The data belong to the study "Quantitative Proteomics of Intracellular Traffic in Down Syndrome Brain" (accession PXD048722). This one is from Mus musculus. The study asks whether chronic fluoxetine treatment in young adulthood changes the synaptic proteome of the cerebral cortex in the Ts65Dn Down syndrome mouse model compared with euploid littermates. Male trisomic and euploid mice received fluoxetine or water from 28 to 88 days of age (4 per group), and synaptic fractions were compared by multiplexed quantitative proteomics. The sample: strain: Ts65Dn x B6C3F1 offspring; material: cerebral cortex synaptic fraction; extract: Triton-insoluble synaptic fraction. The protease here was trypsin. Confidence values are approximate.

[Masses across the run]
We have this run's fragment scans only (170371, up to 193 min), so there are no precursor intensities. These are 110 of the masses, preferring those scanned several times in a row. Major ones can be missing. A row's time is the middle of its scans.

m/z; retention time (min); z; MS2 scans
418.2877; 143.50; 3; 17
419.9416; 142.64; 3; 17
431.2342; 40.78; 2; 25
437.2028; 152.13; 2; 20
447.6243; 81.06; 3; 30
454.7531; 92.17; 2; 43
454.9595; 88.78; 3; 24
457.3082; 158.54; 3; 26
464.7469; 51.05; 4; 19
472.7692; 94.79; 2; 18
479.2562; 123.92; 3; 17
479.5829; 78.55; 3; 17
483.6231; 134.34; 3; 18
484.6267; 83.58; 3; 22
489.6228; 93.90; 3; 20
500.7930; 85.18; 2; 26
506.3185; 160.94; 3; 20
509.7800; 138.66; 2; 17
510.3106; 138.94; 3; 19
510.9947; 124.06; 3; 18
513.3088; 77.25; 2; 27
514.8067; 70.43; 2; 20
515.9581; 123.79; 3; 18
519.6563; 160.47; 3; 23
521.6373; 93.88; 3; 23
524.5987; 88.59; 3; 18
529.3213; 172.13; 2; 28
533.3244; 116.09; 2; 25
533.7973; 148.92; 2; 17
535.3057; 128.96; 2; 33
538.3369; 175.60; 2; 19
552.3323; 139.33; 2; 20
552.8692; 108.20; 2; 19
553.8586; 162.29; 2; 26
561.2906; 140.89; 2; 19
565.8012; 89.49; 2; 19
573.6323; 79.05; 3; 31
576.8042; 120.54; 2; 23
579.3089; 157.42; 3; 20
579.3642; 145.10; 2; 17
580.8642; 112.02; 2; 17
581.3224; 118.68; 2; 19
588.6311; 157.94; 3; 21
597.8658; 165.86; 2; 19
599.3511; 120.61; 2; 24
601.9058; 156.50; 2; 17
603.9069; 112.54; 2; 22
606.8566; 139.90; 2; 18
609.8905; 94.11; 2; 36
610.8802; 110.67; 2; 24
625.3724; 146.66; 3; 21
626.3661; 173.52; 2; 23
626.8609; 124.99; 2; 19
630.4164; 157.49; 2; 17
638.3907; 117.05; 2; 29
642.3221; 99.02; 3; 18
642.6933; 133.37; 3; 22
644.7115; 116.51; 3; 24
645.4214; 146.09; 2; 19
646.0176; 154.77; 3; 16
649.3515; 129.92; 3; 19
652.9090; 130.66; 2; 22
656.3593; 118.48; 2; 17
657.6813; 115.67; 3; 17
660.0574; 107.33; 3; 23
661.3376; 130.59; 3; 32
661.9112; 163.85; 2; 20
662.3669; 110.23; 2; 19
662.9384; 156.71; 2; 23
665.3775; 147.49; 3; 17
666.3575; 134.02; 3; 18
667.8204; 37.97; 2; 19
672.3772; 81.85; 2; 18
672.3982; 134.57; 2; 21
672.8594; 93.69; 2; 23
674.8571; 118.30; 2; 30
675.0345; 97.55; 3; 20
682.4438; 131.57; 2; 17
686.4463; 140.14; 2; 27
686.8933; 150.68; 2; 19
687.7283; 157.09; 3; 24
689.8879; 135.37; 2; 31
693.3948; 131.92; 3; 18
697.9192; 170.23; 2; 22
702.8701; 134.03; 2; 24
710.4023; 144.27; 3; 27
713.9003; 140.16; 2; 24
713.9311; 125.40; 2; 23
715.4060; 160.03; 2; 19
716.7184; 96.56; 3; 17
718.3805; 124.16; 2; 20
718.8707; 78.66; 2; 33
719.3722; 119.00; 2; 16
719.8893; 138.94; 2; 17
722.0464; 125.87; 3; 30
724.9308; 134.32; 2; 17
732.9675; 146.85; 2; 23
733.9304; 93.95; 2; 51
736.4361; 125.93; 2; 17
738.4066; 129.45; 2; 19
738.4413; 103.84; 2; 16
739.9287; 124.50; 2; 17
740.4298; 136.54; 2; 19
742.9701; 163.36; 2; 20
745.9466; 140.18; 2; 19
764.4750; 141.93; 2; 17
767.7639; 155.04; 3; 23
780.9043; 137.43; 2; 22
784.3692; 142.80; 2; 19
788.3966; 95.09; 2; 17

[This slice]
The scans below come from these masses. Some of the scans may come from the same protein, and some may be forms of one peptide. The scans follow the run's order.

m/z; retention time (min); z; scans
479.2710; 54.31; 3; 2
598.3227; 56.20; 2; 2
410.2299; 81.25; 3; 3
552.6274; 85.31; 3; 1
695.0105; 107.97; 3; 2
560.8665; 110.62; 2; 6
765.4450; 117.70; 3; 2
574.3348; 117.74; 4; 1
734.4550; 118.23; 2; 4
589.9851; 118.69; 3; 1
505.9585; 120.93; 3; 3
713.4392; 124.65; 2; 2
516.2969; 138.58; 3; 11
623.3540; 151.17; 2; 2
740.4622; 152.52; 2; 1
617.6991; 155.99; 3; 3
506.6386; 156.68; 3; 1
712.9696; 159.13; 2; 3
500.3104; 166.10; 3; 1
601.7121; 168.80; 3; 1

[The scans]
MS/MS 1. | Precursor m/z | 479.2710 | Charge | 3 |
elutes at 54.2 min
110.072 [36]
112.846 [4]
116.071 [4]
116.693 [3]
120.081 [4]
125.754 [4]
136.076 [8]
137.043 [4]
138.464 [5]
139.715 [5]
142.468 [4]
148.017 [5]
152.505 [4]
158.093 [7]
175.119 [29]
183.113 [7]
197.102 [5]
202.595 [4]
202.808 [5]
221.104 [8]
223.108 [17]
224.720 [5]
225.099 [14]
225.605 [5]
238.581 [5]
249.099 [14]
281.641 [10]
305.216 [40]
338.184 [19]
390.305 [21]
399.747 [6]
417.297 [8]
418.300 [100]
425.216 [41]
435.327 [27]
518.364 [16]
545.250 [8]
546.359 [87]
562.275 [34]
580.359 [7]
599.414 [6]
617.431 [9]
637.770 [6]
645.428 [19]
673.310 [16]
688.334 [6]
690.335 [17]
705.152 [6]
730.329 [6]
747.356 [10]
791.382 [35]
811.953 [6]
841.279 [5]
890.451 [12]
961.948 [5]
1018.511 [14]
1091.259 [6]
Leading candidate: [+304.2071]-LQVTQHSYR (0.99)
What each peak is: {"110.07": "immonium H", "136.08": "immonium Y", "158.09": "y1-NH3", "175.12": "y1", "197.10": "internal HS-CO", "225.10": "internal HS", "281.64": "y4++", "305.22": "cleaved tag", "338.18": "y2", "390.31": "a1", "418.30": "b1", "425.22": "y3", "518.36": "a2", "545.25": "y4-NH3", "546.36": "b2", "562.28": "y4", "617.43": "a3", "645.43": "b3", "673.31": "y5-NH3", "690.34": "y5", "791.38": "y6", "890.45": "y7", "1018.51": "y8"}

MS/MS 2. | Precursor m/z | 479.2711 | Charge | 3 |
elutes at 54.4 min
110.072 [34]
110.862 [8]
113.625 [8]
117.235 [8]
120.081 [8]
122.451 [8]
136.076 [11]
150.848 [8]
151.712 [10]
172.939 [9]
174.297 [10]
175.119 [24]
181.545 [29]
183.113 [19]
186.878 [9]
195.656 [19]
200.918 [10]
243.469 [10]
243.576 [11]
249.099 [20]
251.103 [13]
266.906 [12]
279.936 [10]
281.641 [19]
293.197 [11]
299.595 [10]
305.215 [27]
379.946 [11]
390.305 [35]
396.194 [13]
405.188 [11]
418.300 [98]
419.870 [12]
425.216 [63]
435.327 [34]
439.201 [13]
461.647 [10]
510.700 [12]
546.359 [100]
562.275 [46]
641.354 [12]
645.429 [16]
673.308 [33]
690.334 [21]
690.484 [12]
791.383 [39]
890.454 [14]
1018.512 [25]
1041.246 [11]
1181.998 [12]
Same precursor as scan 1 and at about the same time. Shared peaks include that scan's y1, y3, y4, y4++, y5, y6, y7 and y8.
Leading candidate: [+304.2071]-LQVTQHSYR (0.99)
What each peak is: {"110.07": "immonium H", "136.08": "immonium Y", "175.12": "y1", "251.10": "internal SY", "281.64": "y4++", "305.22": "cleaved tag", "390.31": "a1", "396.19": "y6++", "418.30": "b1", "425.22": "y3", "546.36": "b2", "562.28": "y4", "645.43": "b3", "673.31": "y5-NH3", "690.33": "y5", "791.38": "y6", "890.45": "y7", "1018.51": "y8"}

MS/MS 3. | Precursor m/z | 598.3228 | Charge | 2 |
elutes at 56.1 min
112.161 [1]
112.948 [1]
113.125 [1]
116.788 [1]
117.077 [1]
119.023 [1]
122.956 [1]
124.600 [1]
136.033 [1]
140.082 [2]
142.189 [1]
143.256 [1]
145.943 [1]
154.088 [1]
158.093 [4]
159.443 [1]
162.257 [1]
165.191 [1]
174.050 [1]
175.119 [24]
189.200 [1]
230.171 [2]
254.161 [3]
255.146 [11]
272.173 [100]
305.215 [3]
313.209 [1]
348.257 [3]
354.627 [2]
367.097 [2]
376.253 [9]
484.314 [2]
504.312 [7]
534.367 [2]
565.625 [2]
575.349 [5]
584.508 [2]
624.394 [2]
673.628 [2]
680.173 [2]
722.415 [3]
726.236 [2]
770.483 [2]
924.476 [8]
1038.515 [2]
Leading candidate: [+304.2071]-AQAFSDPR (0.99)
What each peak is: {"158.09": "y1-NH3", "175.12": "y1", "254.16": "y2-H2O", "255.15": "y2-NH3", "272.17": "y2", "305.22": "cleaved tag", "348.26": "a1", "376.25": "b1", "504.31": "b2", "575.35": "b3", "722.42": "b4", "924.48": "b6"}

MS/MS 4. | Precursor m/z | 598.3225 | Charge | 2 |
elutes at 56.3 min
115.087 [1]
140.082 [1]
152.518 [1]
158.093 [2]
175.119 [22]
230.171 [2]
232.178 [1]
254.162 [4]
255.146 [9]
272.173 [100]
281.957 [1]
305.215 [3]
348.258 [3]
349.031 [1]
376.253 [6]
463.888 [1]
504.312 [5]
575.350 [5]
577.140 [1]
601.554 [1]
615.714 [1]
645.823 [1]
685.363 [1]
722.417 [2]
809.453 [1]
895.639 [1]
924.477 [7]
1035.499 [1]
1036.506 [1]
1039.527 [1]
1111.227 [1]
The same precursor as scan 3 and at about the same time. Shared peaks include scan 3's b1, b2, b3, b4, b6, y1 and y2.
Leading candidate: [+304.2071]-AQAFSDPR (0.99)
What each peak is: {"158.09": "y1-NH3", "175.12": "y1", "254.16": "y2-H2O", "255.15": "y2-NH3", "272.17": "y2", "305.22": "cleaved tag", "348.26": "a1", "376.25": "b1", "504.31": "b2", "575.35": "b3", "722.42": "b4", "809.45": "b5", "924.48": "b6"}

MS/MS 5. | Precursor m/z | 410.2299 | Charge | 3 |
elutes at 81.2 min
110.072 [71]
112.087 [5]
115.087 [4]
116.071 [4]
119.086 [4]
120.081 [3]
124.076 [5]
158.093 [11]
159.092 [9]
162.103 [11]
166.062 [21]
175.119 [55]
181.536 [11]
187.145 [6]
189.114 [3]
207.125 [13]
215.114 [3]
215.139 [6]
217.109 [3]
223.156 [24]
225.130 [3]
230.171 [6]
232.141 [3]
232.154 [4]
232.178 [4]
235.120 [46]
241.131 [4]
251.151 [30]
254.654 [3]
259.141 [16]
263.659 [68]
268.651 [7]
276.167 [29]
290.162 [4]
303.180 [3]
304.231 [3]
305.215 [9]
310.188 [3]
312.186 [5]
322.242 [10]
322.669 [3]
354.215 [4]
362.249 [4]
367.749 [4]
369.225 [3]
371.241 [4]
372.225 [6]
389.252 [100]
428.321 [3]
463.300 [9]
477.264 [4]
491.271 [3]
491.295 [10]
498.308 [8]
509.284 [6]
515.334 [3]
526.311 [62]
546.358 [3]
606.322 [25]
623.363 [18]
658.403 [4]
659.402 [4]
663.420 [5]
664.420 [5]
Leading candidate: [+304.2071]-WDPHLTR (0.99)
What each peak is: {"110.07": "immonium H", "112.09": "immonium R-NH3", "158.09": "y1-NH3", "159.09": "immonium W", "175.12": "y1", "187.15": "internal LT-CO", "207.13": "internal PH-CO", "215.14": "internal LT", "223.16": "internal HL-CO", "235.12": "internal PH", "251.15": "internal HL", "254.65": "y4-H2O++", "259.14": "y2-NH3", "263.66": "y4++", "276.17": "y2", "303.18": "y5-H2O++", "305.22": "cleaved tag", "312.19": "y5++", "371.24": "y3-H2O", "372.23": "y3-NH3", "389.25": "y3", "463.30": "a1", "477.26": "b5++", "491.30": "b1", "509.28": "y4-NH3", "526.31": "y4", "606.32": "b2", "623.36": "y5"}

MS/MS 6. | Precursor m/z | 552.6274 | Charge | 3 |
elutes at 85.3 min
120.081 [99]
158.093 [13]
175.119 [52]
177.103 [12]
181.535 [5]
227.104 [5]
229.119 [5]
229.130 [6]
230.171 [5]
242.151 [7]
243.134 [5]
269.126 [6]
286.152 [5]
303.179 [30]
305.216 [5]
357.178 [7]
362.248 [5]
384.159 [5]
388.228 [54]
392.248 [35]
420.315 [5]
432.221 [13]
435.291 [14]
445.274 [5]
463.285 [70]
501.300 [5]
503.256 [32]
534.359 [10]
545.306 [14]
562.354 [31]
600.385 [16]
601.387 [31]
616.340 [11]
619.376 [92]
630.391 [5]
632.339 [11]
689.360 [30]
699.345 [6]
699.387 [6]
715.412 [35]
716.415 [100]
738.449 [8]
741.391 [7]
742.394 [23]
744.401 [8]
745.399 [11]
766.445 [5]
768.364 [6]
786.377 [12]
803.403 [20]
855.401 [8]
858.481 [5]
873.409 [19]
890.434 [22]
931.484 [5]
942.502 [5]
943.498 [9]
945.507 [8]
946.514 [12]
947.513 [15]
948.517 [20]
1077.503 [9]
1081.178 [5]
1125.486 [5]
Leading candidate: [+304.2071]-SAVGFSNGSLEQR (0.99)
What each peak is: {"120.08": "immonium F", "158.09": "y1-NH3", "175.12": "y1", "243.13": "internal LE", "286.15": "y2-NH3", "303.18": "y2", "305.22": "cleaved tag", "392.25": "b1", "432.22": "y3", "435.29": "a2", "445.27": "b2-H2O", "463.29": "b2", "534.36": "a3", "545.31": "y4", "562.35": "b3", "619.38": "b4", "632.34": "y5", "689.36": "y6", "738.45": "a5", "766.45": "b5", "786.38": "y7-NH3", "803.40": "y7", "873.41": "y8-NH3", "890.43": "y8", "1077.50": "y10-NH3"}

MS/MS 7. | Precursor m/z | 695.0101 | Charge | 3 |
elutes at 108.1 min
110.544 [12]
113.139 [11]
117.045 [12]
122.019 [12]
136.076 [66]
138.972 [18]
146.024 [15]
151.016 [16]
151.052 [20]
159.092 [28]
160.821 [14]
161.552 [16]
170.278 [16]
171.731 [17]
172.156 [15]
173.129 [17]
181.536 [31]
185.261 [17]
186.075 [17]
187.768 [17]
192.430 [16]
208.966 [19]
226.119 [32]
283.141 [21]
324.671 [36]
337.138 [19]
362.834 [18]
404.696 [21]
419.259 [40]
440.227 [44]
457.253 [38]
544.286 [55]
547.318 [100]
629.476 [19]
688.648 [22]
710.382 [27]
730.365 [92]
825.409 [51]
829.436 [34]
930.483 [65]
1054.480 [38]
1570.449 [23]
Leading candidate: [+304.2071]-NQYDNDVTVWSPQGR (0.99)
What each peak is: {"136.08": "immonium Y", "159.09": "immonium W", "226.12": "internal PQ", "283.14": "internal PQG", "419.26": "b1", "440.23": "y4-NH3", "457.25": "y4", "544.29": "y5", "547.32": "b2", "710.38": "b3", "730.37": "y6", "825.41": "b4", "829.44": "y7", "930.48": "y8", "1054.48": "b6"}

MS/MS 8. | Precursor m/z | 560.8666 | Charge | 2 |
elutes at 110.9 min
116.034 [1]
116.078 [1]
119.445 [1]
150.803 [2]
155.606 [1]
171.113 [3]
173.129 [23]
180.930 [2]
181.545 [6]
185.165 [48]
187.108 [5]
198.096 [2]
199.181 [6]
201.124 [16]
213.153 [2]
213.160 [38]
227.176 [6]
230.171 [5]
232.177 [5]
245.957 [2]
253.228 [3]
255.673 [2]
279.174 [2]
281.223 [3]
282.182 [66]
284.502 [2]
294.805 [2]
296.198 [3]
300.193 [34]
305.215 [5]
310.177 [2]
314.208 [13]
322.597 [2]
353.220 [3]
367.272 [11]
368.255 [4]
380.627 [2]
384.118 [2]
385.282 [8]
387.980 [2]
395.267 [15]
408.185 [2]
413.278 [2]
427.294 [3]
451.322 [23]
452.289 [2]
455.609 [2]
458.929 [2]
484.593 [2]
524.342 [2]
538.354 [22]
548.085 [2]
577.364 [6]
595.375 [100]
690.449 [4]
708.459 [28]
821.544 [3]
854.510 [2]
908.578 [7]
Leading candidate: LVSLIGSK[+304.2071] (0.99)
What each peak is: {"171.11": "internal IG", "173.13": "internal SL-CO", "185.17": "a2", "187.11": "internal VS", "199.18": "internal LI-CO", "201.12": "internal SL", "213.16": "b2", "227.18": "internal LI", "282.18": "b3-H2O", "296.20": "internal SLI-H2O", "300.19": "b3", "305.22": "cleaved tag", "314.21": "internal SLI", "385.28": "a4", "395.27": "b4-H2O", "413.28": "b4", "451.32": "y1", "538.35": "y2", "577.36": "y3-H2O", "595.38": "y3", "690.45": "y4-H2O", "708.46": "y4", "821.54": "y5", "908.58": "y6"}

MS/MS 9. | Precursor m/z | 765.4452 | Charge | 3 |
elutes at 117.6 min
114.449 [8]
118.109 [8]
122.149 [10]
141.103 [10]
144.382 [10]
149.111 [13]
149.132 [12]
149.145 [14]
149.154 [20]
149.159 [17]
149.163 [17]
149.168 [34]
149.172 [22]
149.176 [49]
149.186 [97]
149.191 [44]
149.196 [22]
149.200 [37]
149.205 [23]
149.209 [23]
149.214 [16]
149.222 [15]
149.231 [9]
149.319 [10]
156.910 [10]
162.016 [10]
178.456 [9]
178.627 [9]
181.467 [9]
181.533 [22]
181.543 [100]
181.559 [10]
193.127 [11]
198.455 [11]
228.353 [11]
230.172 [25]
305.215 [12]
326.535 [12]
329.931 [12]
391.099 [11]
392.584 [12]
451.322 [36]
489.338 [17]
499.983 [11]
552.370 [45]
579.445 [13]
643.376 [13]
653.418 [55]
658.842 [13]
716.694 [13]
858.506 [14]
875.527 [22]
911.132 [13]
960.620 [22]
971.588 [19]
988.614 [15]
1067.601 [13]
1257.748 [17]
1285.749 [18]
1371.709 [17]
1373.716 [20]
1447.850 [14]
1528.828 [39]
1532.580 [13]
Leading candidate: [+304.2071]-ALRETLPAEQDLTTK[+304.2071] (0.99)
What each peak is: {"305.22": "cleaved tag", "451.32": "y1", "489.34": "b2", "552.37": "y2", "643.38": "b9++", "653.42": "y3", "858.51": "b5-NH3", "875.53": "b5", "960.62": "a6", "971.59": "b6-NH3", "988.61": "b6", "1257.75": "a9", "1285.75": "b9", "1528.83": "b11"}

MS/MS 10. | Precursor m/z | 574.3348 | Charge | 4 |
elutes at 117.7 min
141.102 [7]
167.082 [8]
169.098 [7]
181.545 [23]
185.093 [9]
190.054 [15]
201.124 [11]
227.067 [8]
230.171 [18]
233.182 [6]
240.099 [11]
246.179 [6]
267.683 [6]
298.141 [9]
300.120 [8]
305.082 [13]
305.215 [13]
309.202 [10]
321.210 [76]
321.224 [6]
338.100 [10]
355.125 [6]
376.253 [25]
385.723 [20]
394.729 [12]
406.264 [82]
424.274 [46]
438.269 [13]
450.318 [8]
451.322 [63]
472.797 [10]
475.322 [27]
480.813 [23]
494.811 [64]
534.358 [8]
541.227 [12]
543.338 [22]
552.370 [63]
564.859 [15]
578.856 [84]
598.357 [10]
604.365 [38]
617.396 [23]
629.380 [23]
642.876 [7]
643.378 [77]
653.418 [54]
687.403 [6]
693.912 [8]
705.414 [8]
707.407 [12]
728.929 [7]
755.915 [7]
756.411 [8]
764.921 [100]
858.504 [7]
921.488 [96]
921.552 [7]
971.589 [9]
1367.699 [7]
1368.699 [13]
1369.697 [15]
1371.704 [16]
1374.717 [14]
Same neutral mass as scan 9, at another charge and at about the same time. The peaks in common include that scan's b9++, y1, y2 and y3.
Leading candidate: [+304.2071]-ALRETLPAEQDLTTK[+304.2071] (0.99)
What each peak is: {"141.10": "internal PA-CO", "169.10": "internal PA", "267.68": "y2-H2O++", "298.14": "internal PAE", "305.22": "cleaved tag", "376.25": "b1", "438.27": "b5++", "451.32": "y1", "494.81": "b6++", "534.36": "y2-H2O", "541.23": "internal PAEQD", "543.34": "b7++", "552.37": "y2", "578.86": "b8++", "643.38": "b9++", "653.42": "y3", "707.41": "b10++", "755.92": "b11-H2O++", "756.41": "b11-NH3++", "764.92": "b11++", "858.50": "b5-NH3", "971.59": "b6-NH3"}

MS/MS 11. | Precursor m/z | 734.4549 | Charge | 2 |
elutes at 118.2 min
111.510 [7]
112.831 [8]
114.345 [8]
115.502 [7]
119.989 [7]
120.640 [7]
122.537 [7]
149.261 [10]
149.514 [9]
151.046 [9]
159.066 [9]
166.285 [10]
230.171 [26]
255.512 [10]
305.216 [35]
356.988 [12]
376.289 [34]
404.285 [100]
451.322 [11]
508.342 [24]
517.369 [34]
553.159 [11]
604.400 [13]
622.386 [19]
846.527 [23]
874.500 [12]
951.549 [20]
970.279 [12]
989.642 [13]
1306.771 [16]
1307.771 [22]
Leading candidate: [+304.2071]-VISELNGK[+304.2071] (0.99)
What each peak is: {"305.22": "cleaved tag", "376.29": "a1", "404.29": "b1", "451.32": "y1", "508.34": "y2", "517.37": "b2", "604.40": "b3", "622.39": "y3", "846.53": "b5", "951.55": "y6"}

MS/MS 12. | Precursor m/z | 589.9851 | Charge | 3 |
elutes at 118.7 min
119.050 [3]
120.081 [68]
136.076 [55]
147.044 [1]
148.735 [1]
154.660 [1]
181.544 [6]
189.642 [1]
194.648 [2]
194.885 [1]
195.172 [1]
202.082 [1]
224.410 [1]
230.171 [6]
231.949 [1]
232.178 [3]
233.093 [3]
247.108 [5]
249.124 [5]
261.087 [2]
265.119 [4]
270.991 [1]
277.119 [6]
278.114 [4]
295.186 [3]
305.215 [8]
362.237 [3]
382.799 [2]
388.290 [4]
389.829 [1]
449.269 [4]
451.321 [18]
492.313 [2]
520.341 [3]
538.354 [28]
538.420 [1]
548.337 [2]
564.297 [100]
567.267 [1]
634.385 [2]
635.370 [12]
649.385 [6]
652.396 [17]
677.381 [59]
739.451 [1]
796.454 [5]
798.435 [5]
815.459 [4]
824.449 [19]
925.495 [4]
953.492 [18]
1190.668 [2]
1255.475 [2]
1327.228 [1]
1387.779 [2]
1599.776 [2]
Leading candidate: [+304.2071]-GSDIFEYNSK[+304.2071] (0.99)
What each peak is: {"120.08": "immonium F", "136.08": "immonium Y", "202.08": "internal NS", "249.12": "internal FE-CO", "277.12": "internal FE", "278.11": "internal YN", "305.22": "cleaved tag", "362.24": "b1", "449.27": "b2", "451.32": "y1", "520.34": "y2-H2O", "538.35": "y2", "564.30": "b3", "634.39": "y3-H2O", "635.37": "y3-NH3", "649.39": "a4", "652.40": "y3", "677.38": "b4", "796.45": "a5", "798.44": "y4-NH3", "815.46": "y4", "824.45": "b5", "925.50": "a6", "953.49": "b6"}

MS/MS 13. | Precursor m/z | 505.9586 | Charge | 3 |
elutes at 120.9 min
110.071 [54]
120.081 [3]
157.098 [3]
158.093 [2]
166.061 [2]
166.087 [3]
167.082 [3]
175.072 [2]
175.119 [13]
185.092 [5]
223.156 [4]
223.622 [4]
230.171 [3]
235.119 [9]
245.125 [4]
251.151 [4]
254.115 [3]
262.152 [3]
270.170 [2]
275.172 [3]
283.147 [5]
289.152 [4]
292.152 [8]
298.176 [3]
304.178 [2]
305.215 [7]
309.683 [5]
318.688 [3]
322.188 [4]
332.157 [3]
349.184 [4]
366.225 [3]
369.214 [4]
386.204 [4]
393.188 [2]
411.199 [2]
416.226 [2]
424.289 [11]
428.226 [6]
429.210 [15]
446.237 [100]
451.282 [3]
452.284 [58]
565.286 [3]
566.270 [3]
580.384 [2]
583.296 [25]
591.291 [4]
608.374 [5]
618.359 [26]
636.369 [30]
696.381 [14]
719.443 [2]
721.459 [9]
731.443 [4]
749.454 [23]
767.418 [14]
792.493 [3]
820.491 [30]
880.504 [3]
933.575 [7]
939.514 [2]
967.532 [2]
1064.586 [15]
Leading candidate: [+304.2071]-FPSLALHPSSR (0.99)
What each peak is: {"110.07": "immonium H", "120.08": "immonium F", "157.10": "internal PS-CO", "158.09": "y1-NH3", "167.08": "internal PS-H2O", "175.07": "internal SS", "175.12": "y1", "185.09": "internal PS", "223.16": "internal LH-CO", "223.62": "y4++", "235.12": "internal HP", "245.13": "y2-NH3", "251.15": "internal LH", "262.15": "y2", "283.15": "y5-H2O++", "292.15": "y5++", "298.18": "internal PSL", "305.22": "cleaved tag", "322.19": "internal ALH", "332.16": "y3-NH3", "349.18": "y3", "369.21": "internal PSLA", "424.29": "a1", "428.23": "y4-H2O", "429.21": "y4-NH3", "446.24": "y4", "452.28": "b1", "565.29": "y5-H2O", "566.27": "y5-NH3", "583.30": "y5", "608.37": "a3", "618.36": "b3-H2O", "636.37": "b3", "696.38": "y6", "721.46": "a4", "731.44": "b4-H2O", "749.45": "b4", "767.42": "y7", "792.49": "a5", "820.49": "b5", "880.50": "y8", "933.58": "b6", "967.53": "y9", "1064.59": "y10"}

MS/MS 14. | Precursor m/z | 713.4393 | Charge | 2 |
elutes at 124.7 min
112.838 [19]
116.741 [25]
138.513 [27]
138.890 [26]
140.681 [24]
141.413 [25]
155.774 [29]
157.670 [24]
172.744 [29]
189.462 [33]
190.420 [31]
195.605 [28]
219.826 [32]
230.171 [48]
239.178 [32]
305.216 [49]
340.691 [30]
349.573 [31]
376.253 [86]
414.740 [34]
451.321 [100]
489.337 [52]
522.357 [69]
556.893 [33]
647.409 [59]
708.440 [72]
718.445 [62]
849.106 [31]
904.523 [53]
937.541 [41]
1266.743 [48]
Leading candidate: [+304.2071]-ALGTAWAK[+304.2071] (0.99)
What each peak is: {"305.22": "cleaved tag", "376.25": "b1", "451.32": "y1", "489.34": "b2", "522.36": "y2", "647.41": "b4", "708.44": "y3", "718.45": "b5", "904.52": "b6", "937.54": "y6"}

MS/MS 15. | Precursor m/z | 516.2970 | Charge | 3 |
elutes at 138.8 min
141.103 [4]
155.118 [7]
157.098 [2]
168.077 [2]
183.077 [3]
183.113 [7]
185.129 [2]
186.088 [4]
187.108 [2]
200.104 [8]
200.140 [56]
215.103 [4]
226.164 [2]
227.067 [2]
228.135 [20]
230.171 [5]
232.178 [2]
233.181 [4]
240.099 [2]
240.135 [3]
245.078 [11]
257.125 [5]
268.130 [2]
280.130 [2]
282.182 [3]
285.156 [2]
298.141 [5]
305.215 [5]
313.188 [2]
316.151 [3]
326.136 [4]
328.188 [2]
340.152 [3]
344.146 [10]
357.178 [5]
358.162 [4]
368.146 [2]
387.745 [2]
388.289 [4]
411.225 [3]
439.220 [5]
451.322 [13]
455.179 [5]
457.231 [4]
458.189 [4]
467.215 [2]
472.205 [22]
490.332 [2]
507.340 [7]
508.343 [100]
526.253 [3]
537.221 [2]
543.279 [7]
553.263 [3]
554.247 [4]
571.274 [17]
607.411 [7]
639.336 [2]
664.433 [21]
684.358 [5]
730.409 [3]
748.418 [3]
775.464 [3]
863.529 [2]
Leading candidate: NIEDVIAQGVGK[+304.2071] (0.99)
What each peak is: {"157.10": "internal GV", "185.13": "internal IA", "186.09": "internal QG", "187.11": "internal DV-CO", "200.10": "internal AQ", "200.14": "a2", "215.10": "internal DV", "226.16": "y1++", "227.07": "internal ED-H2O", "228.14": "b2", "245.08": "internal ED", "257.13": "internal AQG", "285.16": "internal QGV", "305.22": "cleaved tag", "313.19": "internal IAQ", "326.14": "internal EDV-H2O", "328.19": "internal DVI", "340.15": "b3-NH3", "344.15": "internal EDV", "357.18": "b3", "358.16": "internal IED", "451.32": "y1", "455.18": "b4-NH3", "457.23": "internal IEDV", "472.21": "b4", "490.33": "y2-H2O", "508.34": "y2", "543.28": "a5", "553.26": "b5-H2O", "554.25": "b5-NH3", "571.27": "b5", "607.41": "y3", "664.43": "y4", "684.36": "b6", "775.46": "y5-NH3", "863.53": "y6"}

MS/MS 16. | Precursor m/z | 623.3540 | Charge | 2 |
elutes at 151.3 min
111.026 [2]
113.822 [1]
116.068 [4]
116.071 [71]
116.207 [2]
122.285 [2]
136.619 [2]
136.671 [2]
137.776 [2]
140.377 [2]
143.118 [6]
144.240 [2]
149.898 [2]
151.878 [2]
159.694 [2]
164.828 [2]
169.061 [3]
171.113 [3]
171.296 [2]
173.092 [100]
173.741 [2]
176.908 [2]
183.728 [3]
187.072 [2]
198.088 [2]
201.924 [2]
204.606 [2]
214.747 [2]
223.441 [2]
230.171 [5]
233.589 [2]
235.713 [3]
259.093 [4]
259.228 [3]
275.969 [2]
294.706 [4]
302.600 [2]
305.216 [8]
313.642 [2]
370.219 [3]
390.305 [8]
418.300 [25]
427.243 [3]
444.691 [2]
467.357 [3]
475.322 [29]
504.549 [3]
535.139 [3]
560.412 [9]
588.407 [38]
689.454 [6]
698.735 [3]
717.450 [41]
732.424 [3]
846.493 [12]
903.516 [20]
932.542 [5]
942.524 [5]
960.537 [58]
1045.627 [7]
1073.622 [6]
Leading candidate: [+304.2071]-LGLEEGGLGP (0.99)
What each peak is: {"116.07": "y1", "143.12": "internal GL-CO", "169.06": "internal EG-H2O", "171.11": "internal GL", "173.09": "y2", "187.07": "internal EG", "259.09": "internal EE", "305.22": "cleaved tag", "390.31": "a1", "418.30": "b1", "475.32": "b2", "560.41": "a3", "588.41": "b3", "689.45": "a4", "717.45": "b4", "846.49": "b5", "903.52": "b6", "932.54": "a7", "942.52": "b7-H2O", "960.54": "b7", "1045.63": "a8", "1073.62": "b8"}

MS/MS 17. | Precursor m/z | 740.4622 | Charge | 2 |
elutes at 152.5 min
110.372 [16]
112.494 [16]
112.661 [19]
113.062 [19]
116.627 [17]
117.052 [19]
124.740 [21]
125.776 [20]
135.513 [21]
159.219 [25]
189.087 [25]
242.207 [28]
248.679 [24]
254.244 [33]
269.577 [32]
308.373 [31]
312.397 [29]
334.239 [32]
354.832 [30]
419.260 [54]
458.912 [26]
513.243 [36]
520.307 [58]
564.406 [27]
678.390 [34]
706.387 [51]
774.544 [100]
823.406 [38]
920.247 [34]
Leading candidate: [+304.2071]-NTWPILK[+304.2071] (0.90)
What each peak is: {"419.26": "b1", "520.31": "b2", "564.41": "y2", "678.39": "a3", "706.39": "b3", "774.54": "y4"}

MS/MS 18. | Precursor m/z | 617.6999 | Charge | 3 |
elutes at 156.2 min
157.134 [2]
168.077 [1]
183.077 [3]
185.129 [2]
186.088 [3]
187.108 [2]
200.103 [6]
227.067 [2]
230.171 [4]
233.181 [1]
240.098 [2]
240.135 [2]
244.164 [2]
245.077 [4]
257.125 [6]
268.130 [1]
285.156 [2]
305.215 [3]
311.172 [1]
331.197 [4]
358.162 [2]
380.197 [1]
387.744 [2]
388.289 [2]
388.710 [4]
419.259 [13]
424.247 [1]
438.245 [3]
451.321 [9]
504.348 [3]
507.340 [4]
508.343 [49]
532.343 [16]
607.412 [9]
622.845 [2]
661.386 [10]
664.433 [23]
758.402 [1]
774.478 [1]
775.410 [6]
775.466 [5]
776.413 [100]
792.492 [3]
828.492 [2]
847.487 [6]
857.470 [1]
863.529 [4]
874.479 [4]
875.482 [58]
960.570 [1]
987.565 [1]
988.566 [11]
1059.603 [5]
Compared with scan 15, this peptide measures about 304.21 Da heavier. Shared peaks include that scan's y1, y2, y3, y4 and y6. Moved by the same mass: scan 15's b2 to 532.34, b3 to 661.39, b4 to 776.41, b5 to 875.48, b6 to 988.57.
Leading candidate: [+304.2071]-NIEDVIAQGVGK[+304.2071] (0.99)
What each peak is: {"157.13": "internal IA-CO", "185.13": "internal IA", "186.09": "internal QG", "200.10": "internal AQ", "227.07": "internal ED-H2O", "245.08": "internal ED", "257.13": "internal AQG", "285.16": "internal QGV", "305.22": "cleaved tag", "358.16": "internal IED", "419.26": "b1", "451.32": "y1", "504.35": "a2", "508.34": "y2", "532.34": "b2", "607.41": "y3", "661.39": "b3", "664.43": "y4", "758.40": "b4-H2O", "775.47": "y5-NH3", "776.41": "b4", "792.49": "y5", "847.49": "a5", "857.47": "b5-H2O", "863.53": "y6", "875.48": "b5", "960.57": "a6", "988.57": "b6", "1059.60": "b7"}

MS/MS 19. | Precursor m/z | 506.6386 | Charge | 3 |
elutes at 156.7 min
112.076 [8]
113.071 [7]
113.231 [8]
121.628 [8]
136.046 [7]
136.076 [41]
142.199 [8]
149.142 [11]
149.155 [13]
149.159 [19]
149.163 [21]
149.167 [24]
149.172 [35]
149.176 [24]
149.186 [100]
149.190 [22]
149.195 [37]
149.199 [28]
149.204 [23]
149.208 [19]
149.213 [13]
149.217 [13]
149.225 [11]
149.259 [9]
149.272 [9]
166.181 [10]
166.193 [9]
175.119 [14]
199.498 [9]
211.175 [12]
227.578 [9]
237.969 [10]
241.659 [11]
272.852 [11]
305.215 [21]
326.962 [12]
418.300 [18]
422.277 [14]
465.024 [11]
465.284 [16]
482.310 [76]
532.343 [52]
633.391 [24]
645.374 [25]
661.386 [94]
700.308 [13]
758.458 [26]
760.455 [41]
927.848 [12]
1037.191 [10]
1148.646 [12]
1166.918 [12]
Leading candidate: [+304.2071]-LNEVLYPPLR (0.99)
What each peak is: {"136.08": "immonium Y", "175.12": "y1", "241.66": "y4++", "305.22": "cleaved tag", "418.30": "b1", "465.28": "y4-NH3", "482.31": "y4", "532.34": "b2", "633.39": "a3", "645.37": "y5", "661.39": "b3", "758.46": "y6", "760.46": "b4"}

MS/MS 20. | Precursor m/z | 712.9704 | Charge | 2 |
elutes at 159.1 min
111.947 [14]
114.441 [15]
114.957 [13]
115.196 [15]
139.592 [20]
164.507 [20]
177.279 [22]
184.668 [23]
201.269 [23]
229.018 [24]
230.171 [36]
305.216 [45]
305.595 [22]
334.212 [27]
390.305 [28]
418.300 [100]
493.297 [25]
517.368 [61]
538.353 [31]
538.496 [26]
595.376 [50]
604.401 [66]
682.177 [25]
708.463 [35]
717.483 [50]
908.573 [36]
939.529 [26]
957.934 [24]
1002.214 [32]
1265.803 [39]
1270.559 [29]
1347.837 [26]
Relative to scan 8, this peptide measures about 304.21 Da heavier. Shared peaks include that scan's y2, y3, y4 and y6. Moved by the same mass: that scan's b2 to 517.37, b3 to 604.40, b4 to 717.48.
Leading candidate: [+304.2071]-LVSLIGSK[+304.2071] (0.99)
What each peak is: {"305.22": "cleaved tag", "390.31": "a1", "418.30": "b1", "517.37": "b2", "538.35": "y2", "595.38": "y3", "604.40": "b3", "708.46": "y4", "717.48": "b4", "908.57": "y6"}

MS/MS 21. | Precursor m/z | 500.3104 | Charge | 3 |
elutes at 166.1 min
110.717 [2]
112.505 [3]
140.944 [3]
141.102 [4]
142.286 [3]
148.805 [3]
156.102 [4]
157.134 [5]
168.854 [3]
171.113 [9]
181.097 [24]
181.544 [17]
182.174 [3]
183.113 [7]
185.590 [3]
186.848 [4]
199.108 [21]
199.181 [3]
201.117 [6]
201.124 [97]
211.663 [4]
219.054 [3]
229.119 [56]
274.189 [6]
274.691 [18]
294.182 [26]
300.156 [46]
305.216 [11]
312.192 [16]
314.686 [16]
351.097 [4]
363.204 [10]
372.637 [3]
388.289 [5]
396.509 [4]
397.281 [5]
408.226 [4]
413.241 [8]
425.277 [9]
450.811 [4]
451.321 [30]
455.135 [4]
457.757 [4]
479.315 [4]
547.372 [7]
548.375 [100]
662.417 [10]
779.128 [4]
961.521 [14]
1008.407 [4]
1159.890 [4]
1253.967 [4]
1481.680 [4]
Leading candidate: DLALPTLLNPK[+304.2071] (0.99)
What each peak is: {"171.11": "internal PT-CO", "181.10": "internal PT-H2O", "199.11": "internal PT", "201.12": "a2", "229.12": "b2", "274.69": "y2++", "294.18": "internal LPT-H2O", "300.16": "b3", "305.22": "cleaved tag", "312.19": "internal LPT", "413.24": "b4", "425.28": "internal LPTL", "451.32": "y1", "548.38": "y2", "662.42": "y3"}

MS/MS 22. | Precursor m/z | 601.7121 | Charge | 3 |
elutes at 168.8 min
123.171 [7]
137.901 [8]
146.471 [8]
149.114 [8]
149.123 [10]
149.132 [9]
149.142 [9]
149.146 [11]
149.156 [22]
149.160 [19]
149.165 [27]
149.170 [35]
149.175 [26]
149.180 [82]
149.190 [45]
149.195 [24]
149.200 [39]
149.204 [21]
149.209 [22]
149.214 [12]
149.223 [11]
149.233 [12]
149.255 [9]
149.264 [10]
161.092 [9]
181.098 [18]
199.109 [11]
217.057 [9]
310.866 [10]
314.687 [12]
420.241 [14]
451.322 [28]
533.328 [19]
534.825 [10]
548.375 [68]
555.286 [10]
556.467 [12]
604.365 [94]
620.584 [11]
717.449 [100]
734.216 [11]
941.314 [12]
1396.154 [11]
Against scan 21, this peptide measures about 304.21 Da heavier. Shared peaks include that scan's y1 and y2. Moved by the same mass: that scan's b2 to 533.33, b3 to 604.37, b4 to 717.45.
Leading candidate: [+304.2071]-DLALPTLLNPK[+304.2071] (0.80); else other (0.20)
What each peak is: {"420.24": "b1", "451.32": "y1", "533.33": "b2", "548.38": "y2", "604.37": "b3", "717.45": "b4"}

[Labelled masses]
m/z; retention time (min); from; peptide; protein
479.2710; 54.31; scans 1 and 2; [+304.2071]-LQVTQHSYR; Inpp5j
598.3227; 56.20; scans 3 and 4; [+304.2071]-AQAFSDPR; Inpp5j
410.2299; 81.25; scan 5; [+304.2071]-WDPHLTR; Mogs
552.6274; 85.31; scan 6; [+304.2071]-SAVGFSNGSLEQR; Gprc5b
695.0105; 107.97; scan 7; [+304.2071]-NQYDNDVTVWSPQGR; Psma1
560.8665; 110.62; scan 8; LVSLIGSK[+304.2071]; Psma1
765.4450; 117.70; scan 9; [+304.2071]-ALRETLPAEQDLTTK[+304.2071]; Psma1
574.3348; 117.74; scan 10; [+304.2071]-ALRETLPAEQDLTTK[+304.2071]; Psma1
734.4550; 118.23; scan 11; [+304.2071]-VISELNGK[+304.2071]; Rplp2
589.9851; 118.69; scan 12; [+304.2071]-GSDIFEYNSK[+304.2071]; Tenm2
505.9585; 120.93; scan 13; [+304.2071]-FPSLALHPSSR; Inpp5j
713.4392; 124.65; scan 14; [+304.2071]-ALGTAWAK[+304.2071]; Tenm2
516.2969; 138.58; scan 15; NIEDVIAQGVGK[+304.2071]; Rplp2
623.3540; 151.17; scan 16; [+304.2071]-LGLEEGGLGP; Inpp5j
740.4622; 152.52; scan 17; [+304.2071]-NTWPILK[+304.2071]; Inpp5j
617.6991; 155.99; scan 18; [+304.2071]-NIEDVIAQGVGK[+304.2071]; Rplp2
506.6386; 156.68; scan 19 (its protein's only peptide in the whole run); [+304.2071]-LNEVLYPPLR; Plcb3 (rests on one peptide)
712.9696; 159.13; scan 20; [+304.2071]-LVSLIGSK[+304.2071]; Psma1
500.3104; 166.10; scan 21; DLALPTLLNPK[+304.2071]; Mogs
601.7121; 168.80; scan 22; [+304.2071]-DLALPTLLNPK[+304.2071] (uncertain); Mogs, if the peptide is right

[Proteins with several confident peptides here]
- Scans 1, 2, 3, 4, 13, 16 and 17: 5 peptides of Phosphatidylinositol 4,5-bisphosphate 5-phosphatase A (Inpp5j, P59644). These scans cover residues 270-277, 636-642, 700-708, 891-901 and 994-1003 of its 1003 residues.
- Scans 5 and 21: 2 peptides of Mannosyl-oligosaccharide glucosidase (Mogs, Q80UM7). These scans cover residues 459-465 and 563-573 of its 834 residues. Scan 22 may belong here too.
- Scans 7, 8, 9, 10 and 20: 3 peptides of Proteasome subunit alpha type-1 (Psma1, Q9R1P4). These scans cover residues 4-18, 108-115 and 194-208 of its 263 residues.
- Scans 11, 15 and 18: 2 peptides of Large ribosomal subunit protein P2 (Rplp2, P99027). These scans cover residues 42-61 of its 115 residues.
- Scans 12 and 14: 2 peptides of Teneurin-2 (Tenm2, Q9WTS5). These scans cover residues 2264-2273 and 2693-2700 of its 2764 residues.